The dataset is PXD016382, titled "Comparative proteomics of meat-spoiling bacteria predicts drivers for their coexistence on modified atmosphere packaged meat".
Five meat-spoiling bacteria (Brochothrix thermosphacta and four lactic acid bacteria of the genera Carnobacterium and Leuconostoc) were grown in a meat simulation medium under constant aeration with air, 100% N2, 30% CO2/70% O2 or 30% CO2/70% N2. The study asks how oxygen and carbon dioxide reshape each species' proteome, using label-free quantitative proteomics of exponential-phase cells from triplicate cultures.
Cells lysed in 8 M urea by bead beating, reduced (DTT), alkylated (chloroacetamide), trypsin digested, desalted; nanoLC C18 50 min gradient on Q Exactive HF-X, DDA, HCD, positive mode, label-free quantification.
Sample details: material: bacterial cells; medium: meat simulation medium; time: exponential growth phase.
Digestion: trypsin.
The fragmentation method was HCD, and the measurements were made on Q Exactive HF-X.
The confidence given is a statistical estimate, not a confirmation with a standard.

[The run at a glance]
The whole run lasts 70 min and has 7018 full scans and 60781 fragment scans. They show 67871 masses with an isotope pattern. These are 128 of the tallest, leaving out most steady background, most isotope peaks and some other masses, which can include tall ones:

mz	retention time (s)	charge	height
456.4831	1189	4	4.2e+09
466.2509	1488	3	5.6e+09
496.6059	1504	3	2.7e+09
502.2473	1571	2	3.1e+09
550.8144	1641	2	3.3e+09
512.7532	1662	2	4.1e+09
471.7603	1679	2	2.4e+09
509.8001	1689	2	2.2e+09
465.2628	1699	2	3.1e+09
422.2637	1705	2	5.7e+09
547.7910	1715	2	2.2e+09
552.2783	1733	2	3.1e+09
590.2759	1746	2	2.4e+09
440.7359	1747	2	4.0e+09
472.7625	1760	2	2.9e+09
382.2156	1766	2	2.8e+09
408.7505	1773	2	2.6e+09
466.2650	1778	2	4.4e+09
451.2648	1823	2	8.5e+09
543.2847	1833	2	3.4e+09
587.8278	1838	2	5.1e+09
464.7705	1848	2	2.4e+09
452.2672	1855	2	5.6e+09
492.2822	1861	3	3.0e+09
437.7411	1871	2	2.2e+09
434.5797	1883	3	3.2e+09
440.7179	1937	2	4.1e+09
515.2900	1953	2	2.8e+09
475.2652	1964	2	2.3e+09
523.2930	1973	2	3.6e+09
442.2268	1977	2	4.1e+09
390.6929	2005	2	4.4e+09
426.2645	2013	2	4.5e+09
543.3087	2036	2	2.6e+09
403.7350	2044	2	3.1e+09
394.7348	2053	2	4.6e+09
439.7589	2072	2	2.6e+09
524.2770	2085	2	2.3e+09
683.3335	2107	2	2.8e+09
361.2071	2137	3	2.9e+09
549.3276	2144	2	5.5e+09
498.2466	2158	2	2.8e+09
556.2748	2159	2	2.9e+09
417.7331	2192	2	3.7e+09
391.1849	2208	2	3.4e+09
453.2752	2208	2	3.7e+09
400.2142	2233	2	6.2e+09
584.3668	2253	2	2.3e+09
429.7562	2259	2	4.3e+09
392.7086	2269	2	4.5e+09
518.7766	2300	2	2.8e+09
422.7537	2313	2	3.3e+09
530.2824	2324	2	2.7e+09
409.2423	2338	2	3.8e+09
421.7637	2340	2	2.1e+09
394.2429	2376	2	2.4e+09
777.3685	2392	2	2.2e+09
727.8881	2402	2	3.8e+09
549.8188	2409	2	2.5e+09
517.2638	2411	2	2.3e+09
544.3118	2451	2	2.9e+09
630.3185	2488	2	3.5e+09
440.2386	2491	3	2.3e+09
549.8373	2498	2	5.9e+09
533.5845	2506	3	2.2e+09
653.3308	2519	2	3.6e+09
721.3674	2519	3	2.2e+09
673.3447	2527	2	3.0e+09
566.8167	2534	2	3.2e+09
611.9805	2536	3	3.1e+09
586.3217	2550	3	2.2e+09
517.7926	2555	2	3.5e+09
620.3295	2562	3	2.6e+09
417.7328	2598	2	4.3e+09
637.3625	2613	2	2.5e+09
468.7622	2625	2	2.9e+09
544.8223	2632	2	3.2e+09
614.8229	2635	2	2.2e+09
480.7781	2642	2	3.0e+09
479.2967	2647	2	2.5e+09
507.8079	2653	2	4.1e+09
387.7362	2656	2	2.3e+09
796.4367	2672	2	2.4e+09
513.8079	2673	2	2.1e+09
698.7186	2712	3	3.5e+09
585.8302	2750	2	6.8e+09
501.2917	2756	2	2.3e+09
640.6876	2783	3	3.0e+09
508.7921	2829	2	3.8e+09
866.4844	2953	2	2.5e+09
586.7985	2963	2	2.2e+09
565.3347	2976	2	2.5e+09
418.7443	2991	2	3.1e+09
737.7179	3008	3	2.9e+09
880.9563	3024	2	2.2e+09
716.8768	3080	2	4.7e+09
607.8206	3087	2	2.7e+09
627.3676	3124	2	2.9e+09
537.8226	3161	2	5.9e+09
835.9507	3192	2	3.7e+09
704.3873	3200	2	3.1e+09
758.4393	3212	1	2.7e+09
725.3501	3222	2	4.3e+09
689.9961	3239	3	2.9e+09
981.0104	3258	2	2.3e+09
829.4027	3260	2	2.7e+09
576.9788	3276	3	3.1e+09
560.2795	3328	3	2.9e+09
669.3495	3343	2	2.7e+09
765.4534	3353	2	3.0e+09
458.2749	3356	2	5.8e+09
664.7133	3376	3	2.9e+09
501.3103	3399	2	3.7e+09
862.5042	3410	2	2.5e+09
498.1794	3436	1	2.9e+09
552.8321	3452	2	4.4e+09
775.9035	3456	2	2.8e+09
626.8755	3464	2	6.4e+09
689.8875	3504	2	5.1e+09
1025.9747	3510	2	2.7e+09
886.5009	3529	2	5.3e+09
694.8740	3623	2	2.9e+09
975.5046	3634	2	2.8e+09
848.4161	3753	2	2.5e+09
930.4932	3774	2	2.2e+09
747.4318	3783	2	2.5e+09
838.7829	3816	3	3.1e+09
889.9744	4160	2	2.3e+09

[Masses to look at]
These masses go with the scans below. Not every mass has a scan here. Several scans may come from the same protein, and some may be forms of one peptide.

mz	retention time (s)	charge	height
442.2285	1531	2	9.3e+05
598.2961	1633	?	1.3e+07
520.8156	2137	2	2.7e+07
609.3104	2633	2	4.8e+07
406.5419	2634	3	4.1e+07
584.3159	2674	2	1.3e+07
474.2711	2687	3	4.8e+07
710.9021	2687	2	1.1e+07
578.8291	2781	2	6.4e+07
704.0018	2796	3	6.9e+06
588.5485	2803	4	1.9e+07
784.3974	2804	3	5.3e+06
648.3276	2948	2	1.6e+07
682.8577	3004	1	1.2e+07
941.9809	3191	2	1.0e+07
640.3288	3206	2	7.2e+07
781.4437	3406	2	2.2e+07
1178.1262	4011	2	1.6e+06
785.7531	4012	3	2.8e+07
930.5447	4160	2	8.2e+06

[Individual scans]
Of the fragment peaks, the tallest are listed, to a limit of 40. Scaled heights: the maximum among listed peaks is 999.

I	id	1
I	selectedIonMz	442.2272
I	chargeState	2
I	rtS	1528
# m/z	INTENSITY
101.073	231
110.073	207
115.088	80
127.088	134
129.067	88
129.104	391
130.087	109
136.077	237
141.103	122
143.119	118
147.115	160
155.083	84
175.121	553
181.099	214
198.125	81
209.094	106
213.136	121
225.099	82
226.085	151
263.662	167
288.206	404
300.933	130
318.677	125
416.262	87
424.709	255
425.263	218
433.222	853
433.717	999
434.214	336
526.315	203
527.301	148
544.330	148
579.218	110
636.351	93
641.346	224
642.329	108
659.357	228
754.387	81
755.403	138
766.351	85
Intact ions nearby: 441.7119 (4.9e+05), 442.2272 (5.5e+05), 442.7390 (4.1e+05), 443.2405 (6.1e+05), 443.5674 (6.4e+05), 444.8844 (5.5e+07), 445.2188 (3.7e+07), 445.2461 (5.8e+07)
Ions assigned: 101.073 is a1+, 110.073 is immonium H, 175.121 is y1+, 225.099 is b2-H2O+, 226.085 is b2-NH3+, 263.662 is y4++, 288.206 is y2+, 425.263 is y3+, 433.222 is p-H2O++, 433.717 is p-NH3++, 526.315 is y4+, 579.218 is b5-NH3+, 641.346 is y5+
Call: QNDTHIR
Match confidence: 99%

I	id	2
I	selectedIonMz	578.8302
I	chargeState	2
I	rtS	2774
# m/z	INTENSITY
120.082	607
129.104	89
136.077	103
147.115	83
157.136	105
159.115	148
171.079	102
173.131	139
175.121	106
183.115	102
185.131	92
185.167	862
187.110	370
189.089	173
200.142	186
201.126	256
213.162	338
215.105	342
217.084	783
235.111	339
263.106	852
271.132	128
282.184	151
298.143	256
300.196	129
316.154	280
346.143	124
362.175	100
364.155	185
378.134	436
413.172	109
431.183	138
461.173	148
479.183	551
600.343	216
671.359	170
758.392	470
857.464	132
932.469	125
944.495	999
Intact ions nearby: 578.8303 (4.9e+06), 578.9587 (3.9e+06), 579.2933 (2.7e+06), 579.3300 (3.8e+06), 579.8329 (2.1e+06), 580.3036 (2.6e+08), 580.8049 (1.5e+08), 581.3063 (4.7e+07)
Ions assigned: 136.077 is immonium Y, 175.121 is y1+, 185.167 is a2+, 213.162 is b2+, 282.184 is b3-H2O+, 300.196 is b3+, 671.359 is y5+, 758.392 is y6+, 857.464 is y7+, 944.495 is y8+
Call: LVSVSGIYYR
Match confidence: 99%

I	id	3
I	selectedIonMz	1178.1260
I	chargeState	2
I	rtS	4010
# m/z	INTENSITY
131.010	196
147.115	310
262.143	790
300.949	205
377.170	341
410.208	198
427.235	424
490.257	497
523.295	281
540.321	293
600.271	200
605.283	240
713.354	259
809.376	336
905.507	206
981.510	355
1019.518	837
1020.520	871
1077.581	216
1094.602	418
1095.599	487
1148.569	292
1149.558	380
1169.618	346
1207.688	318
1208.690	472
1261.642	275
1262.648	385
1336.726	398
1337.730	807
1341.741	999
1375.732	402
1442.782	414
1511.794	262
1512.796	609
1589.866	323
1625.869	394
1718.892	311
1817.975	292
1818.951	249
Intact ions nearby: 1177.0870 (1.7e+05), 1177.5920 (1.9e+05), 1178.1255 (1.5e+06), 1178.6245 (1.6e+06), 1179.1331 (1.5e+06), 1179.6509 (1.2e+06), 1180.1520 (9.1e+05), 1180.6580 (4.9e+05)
Ions assigned: 147.115 is y1+, 262.143 is y2+, 377.170 is y3+, 490.257 is y4+, 600.271 is b7-H2O+, 605.283 is y5+, 713.354 is b8-H2O+, 809.376 is y7+, 981.510 is b10+, 1019.518 is y9+, 1020.520 is y9+ M+1, 1094.602 is b11+, 1095.599 is b11+ M+1, 1148.569 is y10+, 1169.618 is p-NH3++, 1207.688 is b12+, 1208.690 is b12+ M+1, 1261.642 is y11+, 1262.648 is y11+ M+1, 1336.726 is b13+, 1511.794 is y13+
Call: TTAGTDAILHLIEPLGFDLDDK
Match confidence: 99%

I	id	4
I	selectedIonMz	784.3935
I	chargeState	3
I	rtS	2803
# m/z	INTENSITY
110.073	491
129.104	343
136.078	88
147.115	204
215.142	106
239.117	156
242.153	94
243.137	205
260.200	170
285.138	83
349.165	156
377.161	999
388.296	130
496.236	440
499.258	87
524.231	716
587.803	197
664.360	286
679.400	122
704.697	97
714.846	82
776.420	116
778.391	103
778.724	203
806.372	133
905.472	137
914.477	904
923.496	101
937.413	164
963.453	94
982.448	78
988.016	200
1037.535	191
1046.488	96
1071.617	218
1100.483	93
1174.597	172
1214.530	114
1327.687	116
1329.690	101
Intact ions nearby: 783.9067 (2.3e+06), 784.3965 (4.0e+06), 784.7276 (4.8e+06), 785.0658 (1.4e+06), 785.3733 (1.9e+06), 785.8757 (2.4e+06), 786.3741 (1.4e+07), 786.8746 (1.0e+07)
Ions assigned: 110.073 is immonium H, 129.104 is y1-H2O+, 136.078 is immonium Y, 147.115 is y1+, 215.142 is int(TI), 260.200 is y2+, 285.138 is int(HF), 349.165 is a3+, 377.161 is b3+, 388.296 is y3+, 496.236 is a4+, 524.231 is b4+, 587.803 is y9++, 704.697 is y17+++, 714.846 is b12++, 778.391 is p-H2O+++, 778.724 is p-NH3+++, 914.477 is y15++, 923.496 is y7+, 982.448 is b16++, 988.016 is y16++, 1037.535 is y8+, 1046.488 is b17++, 1174.597 is y9+
Call: (pyro)-QQHFPNLDTIHNYEQDKLK
Match confidence: 90%
Another precursor seems to contribute: IEINYMSNDDLSR (2+, m/z 785.37): 243.137 is b2+, 806.372 is y7+, 937.413 is y8+, 1100.483 is y9+, 1214.530 is y10+

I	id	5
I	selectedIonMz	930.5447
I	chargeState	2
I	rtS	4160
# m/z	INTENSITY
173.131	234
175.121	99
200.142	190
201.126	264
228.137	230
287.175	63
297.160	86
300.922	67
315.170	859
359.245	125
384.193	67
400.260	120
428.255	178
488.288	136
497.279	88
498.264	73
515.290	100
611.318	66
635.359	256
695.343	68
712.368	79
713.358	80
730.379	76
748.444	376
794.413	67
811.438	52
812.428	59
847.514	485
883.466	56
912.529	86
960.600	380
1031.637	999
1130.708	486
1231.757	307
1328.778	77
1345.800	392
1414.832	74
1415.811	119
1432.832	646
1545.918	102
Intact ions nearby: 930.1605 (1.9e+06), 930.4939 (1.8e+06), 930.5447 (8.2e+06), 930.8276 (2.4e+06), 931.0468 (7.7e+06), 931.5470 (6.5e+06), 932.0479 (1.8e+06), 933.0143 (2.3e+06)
Ions assigned: 173.131 is a2+, 175.121 is y1+, 200.142 is int(LN-CO), 201.126 is b2+, 228.137 is int(LN), 287.175 is a3+, 297.160 is b3-H2O+, 315.170 is b3+, 359.245 is y3+, 400.260 is a4+, 428.255 is b4+, 488.288 is y4+, 497.279 is b5-H2O+, 498.264 is b5-NH3+, 515.290 is b5+, 611.318 is b6-H2O+, 635.359 is y5+, 712.368 is b7-H2O+, 713.358 is b7-NH3+, 730.379 is b7+, 748.444 is y6+, 811.438 is b8-H2O+, 812.428 is b8-NH3+, 847.514 is y7+, 883.466 is b9-NH3+, 960.600 is y8+, 1031.637 is y9+, 1130.708 is y10+, 1231.757 is y11+, 1328.778 is y12-NH3+, 1345.800 is y12+, 1414.832 is y13-H2O+, 1415.811 is y13-NH3+, 1432.832 is y13+, 1545.918 is y14+
Call: SLNLSNTVAIVLFEALR
Match confidence: 99%

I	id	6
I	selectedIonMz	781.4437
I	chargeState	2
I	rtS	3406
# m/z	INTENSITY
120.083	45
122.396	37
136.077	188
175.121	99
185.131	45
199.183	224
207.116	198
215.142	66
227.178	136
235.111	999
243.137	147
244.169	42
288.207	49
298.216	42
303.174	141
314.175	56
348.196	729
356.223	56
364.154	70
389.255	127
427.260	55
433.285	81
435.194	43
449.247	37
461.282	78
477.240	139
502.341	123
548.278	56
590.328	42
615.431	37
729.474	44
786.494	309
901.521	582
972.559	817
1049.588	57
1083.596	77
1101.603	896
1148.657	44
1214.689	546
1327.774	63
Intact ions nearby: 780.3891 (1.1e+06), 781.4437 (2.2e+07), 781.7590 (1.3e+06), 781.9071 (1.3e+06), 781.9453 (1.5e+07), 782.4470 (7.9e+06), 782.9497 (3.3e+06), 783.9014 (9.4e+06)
Ions assigned: 136.077 is immonium Y, 175.121 is y1+, 185.131 is int(AI), 199.183 is int(II-CO), 207.116 is a2+, 215.142 is int(LT), 227.178 is int(II), 235.111 is b2+, 243.137 is int(IE), 288.207 is y2+, 298.216 is int(AII), 314.175 is int(IEA), 348.196 is b3+, 356.223 is int(IIE), 389.255 is y3+, 427.260 is int(AIIE), 433.285 is a4+, 461.282 is b4+, 502.341 is y4+, 590.328 is b5+, 615.431 is y5+, 729.474 is y6+, 786.494 is y7+, 901.521 is y8+, 972.559 is y9+, 1083.596 is y10-H2O+, 1101.603 is y10+, 1214.689 is y11+, 1327.774 is y12+
Call: YAIIEAN(deam)GNILTLR
Match confidence: 99%

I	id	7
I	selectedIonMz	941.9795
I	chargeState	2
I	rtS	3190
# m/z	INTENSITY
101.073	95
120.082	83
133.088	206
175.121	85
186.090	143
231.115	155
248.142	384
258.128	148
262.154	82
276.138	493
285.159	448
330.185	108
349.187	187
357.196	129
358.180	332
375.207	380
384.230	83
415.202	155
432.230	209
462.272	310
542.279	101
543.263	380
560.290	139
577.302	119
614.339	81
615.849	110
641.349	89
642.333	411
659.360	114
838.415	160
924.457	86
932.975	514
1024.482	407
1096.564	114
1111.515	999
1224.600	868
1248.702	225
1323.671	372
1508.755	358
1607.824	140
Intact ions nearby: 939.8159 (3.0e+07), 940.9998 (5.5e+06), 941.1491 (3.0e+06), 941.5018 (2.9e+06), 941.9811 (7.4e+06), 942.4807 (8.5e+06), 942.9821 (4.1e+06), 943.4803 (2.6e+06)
Ions assigned: 101.073 is a1+, 120.082 is immonium F, 175.121 is y1+, 186.090 is int(GQ), 248.142 is a2+, 258.128 is b2-H2O+, 262.154 is y2+, 276.138 is b2+, 285.159 is int(VGQ), 349.187 is y3+, 357.196 is b3-H2O+, 358.180 is b3-NH3+, 375.207 is b3+, 384.230 is int(VGQV), 415.202 is b4-NH3+, 432.230 is b4+, 462.272 is y4+, 542.279 is b5-H2O+, 543.263 is b5-NH3+, 560.290 is b5+, 577.302 is y5+, 641.349 is b6-H2O+, 642.333 is b6-NH3+, 659.360 is b6+, 838.415 is y7+, 932.975 is p-H2O++, 1024.482 is y9+, 1111.515 is y10+, 1224.600 is y11+, 1323.671 is y12+, 1508.755 is y14+, 1607.824 is y15+
Call: QFVGQVISGENFDLSSR
Match confidence: 99%

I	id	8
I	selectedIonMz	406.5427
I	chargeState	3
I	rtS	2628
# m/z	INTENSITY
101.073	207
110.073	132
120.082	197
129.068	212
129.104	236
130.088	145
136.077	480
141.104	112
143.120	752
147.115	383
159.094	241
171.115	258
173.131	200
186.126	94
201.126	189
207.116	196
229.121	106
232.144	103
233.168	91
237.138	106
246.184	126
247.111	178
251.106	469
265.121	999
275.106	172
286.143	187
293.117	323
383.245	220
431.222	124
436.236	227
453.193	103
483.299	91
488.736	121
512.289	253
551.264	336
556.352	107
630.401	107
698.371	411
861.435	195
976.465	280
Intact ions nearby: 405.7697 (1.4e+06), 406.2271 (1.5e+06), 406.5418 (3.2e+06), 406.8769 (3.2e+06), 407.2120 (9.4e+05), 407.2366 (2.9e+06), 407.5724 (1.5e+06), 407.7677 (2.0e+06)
Ions assigned: 101.073 is a2+, 110.073 is immonium H, 129.068 is b2+, 129.104 is y1-H2O+, 130.088 is y1-NH3+, 136.077 is immonium Y, 147.115 is y1+, 159.094 is immonium W, 246.184 is y2+, 286.143 is int(GLD), 383.245 is y3+, 431.222 is y6++, 453.193 is int(WEH), 488.736 is y7++, 512.289 is y4+, 698.371 is y5+, 861.435 is y6+, 976.465 is y7+
Call: AGLDYWEHVK
Match confidence: 99%

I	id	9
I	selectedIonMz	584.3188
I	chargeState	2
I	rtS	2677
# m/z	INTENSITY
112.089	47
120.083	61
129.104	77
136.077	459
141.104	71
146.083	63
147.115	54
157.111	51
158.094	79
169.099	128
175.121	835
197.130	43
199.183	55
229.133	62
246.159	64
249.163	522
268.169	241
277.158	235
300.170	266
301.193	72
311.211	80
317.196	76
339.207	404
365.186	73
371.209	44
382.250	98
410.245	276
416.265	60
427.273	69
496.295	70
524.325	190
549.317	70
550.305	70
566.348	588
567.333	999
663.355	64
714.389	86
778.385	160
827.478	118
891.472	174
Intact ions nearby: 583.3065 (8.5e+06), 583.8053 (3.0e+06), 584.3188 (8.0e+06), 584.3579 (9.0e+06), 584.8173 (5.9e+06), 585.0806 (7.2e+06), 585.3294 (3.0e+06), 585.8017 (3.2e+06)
Ions assigned: 129.104 is y1-H2O+, 136.077 is immonium Y, 147.115 is y1+, 249.163 is a2+, 277.158 is b2+, 301.193 is y3-CH4SO+, 365.186 is y3+, 549.317 is y5+, 663.355 is y6+, 714.389 is y7-CH4SO+, 778.385 is y7+, 827.478 is y8-CH4SO+, 891.472 is y8+
Call: YLIDNAIM(ox)AK
Match confidence: 90%

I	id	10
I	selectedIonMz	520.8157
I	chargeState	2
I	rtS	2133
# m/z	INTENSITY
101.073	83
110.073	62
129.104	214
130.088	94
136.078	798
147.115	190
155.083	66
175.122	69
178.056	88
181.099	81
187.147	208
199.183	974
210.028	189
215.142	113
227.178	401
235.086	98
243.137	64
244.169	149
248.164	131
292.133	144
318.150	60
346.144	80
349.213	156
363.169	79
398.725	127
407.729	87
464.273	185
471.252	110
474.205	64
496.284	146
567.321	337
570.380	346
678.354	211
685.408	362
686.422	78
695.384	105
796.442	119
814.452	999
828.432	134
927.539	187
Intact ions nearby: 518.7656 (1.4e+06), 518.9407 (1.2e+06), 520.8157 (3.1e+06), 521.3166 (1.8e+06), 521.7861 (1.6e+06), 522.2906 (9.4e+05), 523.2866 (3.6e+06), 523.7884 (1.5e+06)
Ions assigned: 129.104 is y1-H2O+, 130.088 is y1-NH3+, 147.115 is y1+, 199.183 is a2+, 215.142 is int(LE-CO), 227.178 is b2+, 243.137 is int(LE), 244.169 is y2+, 398.725 is y7-H2O++, 407.729 is y7++, 464.273 is y8++, 471.252 is b4+, 570.380 is y5+, 685.408 is y6+, 796.442 is y7-H2O+, 814.452 is y7+, 927.539 is y8+
Call: LLEDGLRPK
Match confidence: 99%

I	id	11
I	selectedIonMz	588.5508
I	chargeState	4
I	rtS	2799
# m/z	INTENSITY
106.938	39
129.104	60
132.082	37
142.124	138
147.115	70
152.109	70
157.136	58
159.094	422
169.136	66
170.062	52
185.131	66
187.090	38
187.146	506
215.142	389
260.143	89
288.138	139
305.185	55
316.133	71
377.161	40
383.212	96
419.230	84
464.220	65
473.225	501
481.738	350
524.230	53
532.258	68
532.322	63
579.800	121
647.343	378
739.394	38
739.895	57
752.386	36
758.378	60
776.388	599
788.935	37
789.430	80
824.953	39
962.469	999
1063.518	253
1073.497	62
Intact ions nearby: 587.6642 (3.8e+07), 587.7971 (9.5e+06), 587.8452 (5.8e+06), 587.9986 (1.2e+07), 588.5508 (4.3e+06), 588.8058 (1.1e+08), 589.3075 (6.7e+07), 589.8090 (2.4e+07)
The same neutral mass as scan 4, at another charge and at about the same time. The peaks in common include scan 4's b3+, b4+ and y1+.
Ions assigned: 129.104 is y1-H2O+, 147.115 is y1+, 377.161 is b3+, 524.230 is b4+, 752.386 is y12++
Call: (pyro)-QQHFPNLDTIHNYEQDKLK
Match confidence: 60%

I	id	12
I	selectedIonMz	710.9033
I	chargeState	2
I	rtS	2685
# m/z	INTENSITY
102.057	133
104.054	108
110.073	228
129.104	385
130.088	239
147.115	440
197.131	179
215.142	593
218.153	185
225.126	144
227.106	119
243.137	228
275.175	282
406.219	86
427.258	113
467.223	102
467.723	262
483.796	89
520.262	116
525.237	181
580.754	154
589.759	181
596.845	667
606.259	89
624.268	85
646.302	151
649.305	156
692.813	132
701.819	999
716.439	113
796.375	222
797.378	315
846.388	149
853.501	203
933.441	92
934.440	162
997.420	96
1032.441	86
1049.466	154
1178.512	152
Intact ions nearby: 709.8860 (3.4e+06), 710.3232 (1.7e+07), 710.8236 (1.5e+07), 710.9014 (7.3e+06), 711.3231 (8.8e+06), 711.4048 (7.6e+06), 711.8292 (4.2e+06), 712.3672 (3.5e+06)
Ions assigned: 102.057 is immonium E, 110.073 is immonium H, 483.796 is y8++, 596.845 is y10++, 716.439 is y6+, 853.501 is y7+
Call: IDPELHEVLVTR
Match confidence: 90%

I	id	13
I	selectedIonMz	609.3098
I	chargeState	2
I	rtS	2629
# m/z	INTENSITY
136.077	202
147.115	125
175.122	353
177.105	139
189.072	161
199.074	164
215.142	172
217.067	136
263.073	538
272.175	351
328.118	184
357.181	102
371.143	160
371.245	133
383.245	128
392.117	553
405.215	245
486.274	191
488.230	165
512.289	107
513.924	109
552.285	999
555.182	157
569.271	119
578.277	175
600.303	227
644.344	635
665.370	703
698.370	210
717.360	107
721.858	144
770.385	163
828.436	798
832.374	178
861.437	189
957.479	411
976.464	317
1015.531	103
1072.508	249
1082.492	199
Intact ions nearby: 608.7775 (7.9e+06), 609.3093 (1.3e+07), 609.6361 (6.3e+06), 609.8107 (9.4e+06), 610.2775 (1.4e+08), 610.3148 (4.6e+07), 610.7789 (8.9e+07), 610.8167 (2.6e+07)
Same neutral mass as scan 8, in a different charge state and at about the same time. Shared peaks include that scan's y1+, y3+, y4+, y5+, y6+ and y7+.
Ions assigned: 136.077 is immonium Y, 147.115 is y1+, 357.181 is b4+, 383.245 is y3+, 512.289 is y4+, 600.303 is p-H2O++, 698.370 is y5+, 861.437 is y6+, 976.464 is y7+
Call: AGLDYWEHVK
Match confidence: 99%
Another precursor seems to contribute: M(ox)DEYIFTER (2+, m/z 610.28): 175.122 is y1+, 263.073 is b2+, 392.117 is b3+, 405.215 is y3+, 552.285 is y4+, 555.182 is b4+, 665.370 is y5+, 828.436 is y6+, 957.479 is y7+, 1072.508 is y8+

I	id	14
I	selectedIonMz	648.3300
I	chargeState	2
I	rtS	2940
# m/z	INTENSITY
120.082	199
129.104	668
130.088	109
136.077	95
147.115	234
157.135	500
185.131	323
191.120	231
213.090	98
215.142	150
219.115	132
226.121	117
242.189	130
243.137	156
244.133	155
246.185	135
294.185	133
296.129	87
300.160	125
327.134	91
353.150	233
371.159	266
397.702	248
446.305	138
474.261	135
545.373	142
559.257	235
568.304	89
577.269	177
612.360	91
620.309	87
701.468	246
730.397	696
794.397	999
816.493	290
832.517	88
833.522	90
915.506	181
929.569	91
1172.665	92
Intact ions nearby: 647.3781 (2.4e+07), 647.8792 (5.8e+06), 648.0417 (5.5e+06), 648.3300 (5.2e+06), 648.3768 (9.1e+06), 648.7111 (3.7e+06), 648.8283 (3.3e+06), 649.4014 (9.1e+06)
Ions assigned: 120.082 is immonium F, 213.090 is b2-H2O+, 371.159 is b4-H2O+, 397.702 is y6++, 794.397 is y6+
Call: ETTGLPEVFM(ox)R
Match confidence: 60%

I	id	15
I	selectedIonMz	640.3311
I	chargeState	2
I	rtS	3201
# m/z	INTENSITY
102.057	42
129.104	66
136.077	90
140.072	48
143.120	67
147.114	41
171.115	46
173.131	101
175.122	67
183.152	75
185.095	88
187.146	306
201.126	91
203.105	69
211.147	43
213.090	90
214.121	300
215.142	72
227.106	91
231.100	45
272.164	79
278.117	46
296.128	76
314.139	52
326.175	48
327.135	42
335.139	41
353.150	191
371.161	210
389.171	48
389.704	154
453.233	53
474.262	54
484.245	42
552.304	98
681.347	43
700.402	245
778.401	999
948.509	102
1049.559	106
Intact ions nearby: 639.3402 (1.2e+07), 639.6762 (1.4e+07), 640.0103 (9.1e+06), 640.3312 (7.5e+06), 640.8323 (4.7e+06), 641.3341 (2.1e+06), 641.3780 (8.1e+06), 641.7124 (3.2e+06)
Ions assigned: 102.057 is a1+, 143.120 is int(GL-CO), 171.115 is int(GL), 175.122 is y1+, 183.152 is int(LP-CO), 203.105 is a2+, 211.147 is int(LP), 213.090 is b2-H2O+, 227.106 is int(PE), 231.100 is b2+, 272.164 is int(TGL), 314.139 is b3-H2O+, 326.175 is int(PEV), 371.161 is b4-H2O+, 389.171 is b4+, 389.704 is y6++, 453.233 is y3+, 484.245 is b5-H2O+, 552.304 is y4+, 681.347 is y5+, 778.401 is y6+, 948.509 is y8+, 1049.559 is y9+
Call: ETTGLPEVFMR
Match confidence: 99%

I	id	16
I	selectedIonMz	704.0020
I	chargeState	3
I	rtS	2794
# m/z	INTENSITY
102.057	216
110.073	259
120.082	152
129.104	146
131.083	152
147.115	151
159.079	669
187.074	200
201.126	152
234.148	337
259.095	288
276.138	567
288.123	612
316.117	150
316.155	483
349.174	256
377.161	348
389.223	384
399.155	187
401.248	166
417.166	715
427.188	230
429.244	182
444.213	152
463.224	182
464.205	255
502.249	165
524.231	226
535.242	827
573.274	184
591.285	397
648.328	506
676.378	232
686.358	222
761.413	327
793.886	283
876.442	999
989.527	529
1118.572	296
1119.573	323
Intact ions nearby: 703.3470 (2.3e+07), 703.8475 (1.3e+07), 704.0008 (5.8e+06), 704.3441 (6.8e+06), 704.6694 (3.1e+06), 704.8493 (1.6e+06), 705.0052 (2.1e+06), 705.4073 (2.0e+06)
Compared with scan 4, the neutral mass is about 241.17 Da lighter. The peaks in common include scan 4's b3+, b4+ and y1+. Shifted by that mass, divided by the ion's charge: that scan's y15++ to 793.886 (y13++ here).
Ions assigned: 110.073 is immonium H, 120.082 is immonium F, 147.115 is y1+, 377.161 is b3+, 524.231 is b4+, 793.886 is y13++
Call: (pyro)-QQHFPNLDTIHNYEQDK
Match confidence: 60%

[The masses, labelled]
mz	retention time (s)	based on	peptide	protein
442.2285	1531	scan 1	QNDTHIR	Putative tRNA (cytidine(34)-2'-O)-methyltransferase (A0AB35FYV3)
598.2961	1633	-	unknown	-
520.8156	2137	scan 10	LLEDGLRPK	Toxin-antitoxin system HicB family antitoxin (A0ABS7V3T5)
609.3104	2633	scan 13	AGLDYWEHVK	Putative tRNA (cytidine(34)-2'-O)-methyltransferase (A0AB35FYV3)
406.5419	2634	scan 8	AGLDYWEHVK	Putative tRNA (cytidine(34)-2'-O)-methyltransferase (A0AB35FYV3)
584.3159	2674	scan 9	YLIDNAIM(ox)AK	Toxin-antitoxin system HicB family antitoxin (A0ABS7V3T5)
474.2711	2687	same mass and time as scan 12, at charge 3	IDPELHEVLVTR	Toxin-antitoxin system HicB family antitoxin (A0ABS7V3T5)
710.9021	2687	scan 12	IDPELHEVLVTR	Toxin-antitoxin system HicB family antitoxin (A0ABS7V3T5)
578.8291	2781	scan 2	LVSVSGIYYR	Toxin-antitoxin system HicB family antitoxin (A0ABS7V3T5)
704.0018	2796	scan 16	(pyro)-QQHFPNLDTIHNYEQDK (uncertain)	Putative tRNA (cytidine(34)-2'-O)-methyltransferase (A0AB35FYV3), if the peptide is right
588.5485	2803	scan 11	(pyro)-QQHFPNLDTIHNYEQDKLK (uncertain)	Putative tRNA (cytidine(34)-2'-O)-methyltransferase (A0AB35FYV3), if the peptide is right
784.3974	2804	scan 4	(pyro)-QQHFPNLDTIHNYEQDKLK	Putative tRNA (cytidine(34)-2'-O)-methyltransferase (A0AB35FYV3)
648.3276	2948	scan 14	ETTGLPEVFM(ox)R (uncertain)	Putative tRNA (cytidine(34)-2'-O)-methyltransferase (A0AB35FYV3), if the peptide is right
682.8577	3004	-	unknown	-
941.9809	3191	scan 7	QFVGQVISGENFDLSSR	Toxin-antitoxin system HicB family antitoxin (A0ABS7V3T5)
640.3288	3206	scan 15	ETTGLPEVFMR	Putative tRNA (cytidine(34)-2'-O)-methyltransferase (A0AB35FYV3)
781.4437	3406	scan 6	YAIIEAN(deam)GNILTLR	Toxin-antitoxin system HicB family antitoxin (A0ABS7V3T5)
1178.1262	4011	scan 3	TTAGTDAILHLIEPLGFDLDDK	Putative tRNA (cytidine(34)-2'-O)-methyltransferase (A0AB35FYV3)
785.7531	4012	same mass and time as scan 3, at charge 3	TTAGTDAILHLIEPLGFDLDDK	Putative tRNA (cytidine(34)-2'-O)-methyltransferase (A0AB35FYV3)
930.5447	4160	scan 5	SLNLSNTVAIVLFEALR	Putative tRNA (cytidine(34)-2'-O)-methyltransferase (A0AB35FYV3)

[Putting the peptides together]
- Scans 1, 3, 4, 5, 8, 13 and 15: 6 peptides of Putative tRNA (cytidine(34)-2'-O)-methyltransferase (KII88_04310, A0AB35FYV3). These scans cover residues 22-43, 48-57, 107-117 and 128-170 of its 170 residues. Scans 11, 14 and 16 may belong here too.
- Scans 2, 6, 7, 9, 10 and 12: 6 peptides of Toxin-antitoxin system HicB family antitoxin (KIJ07_06445, A0ABS7V3T5). These scans cover residues 19-30, 45-53, 59-95 and 100-113 of its 116 residues.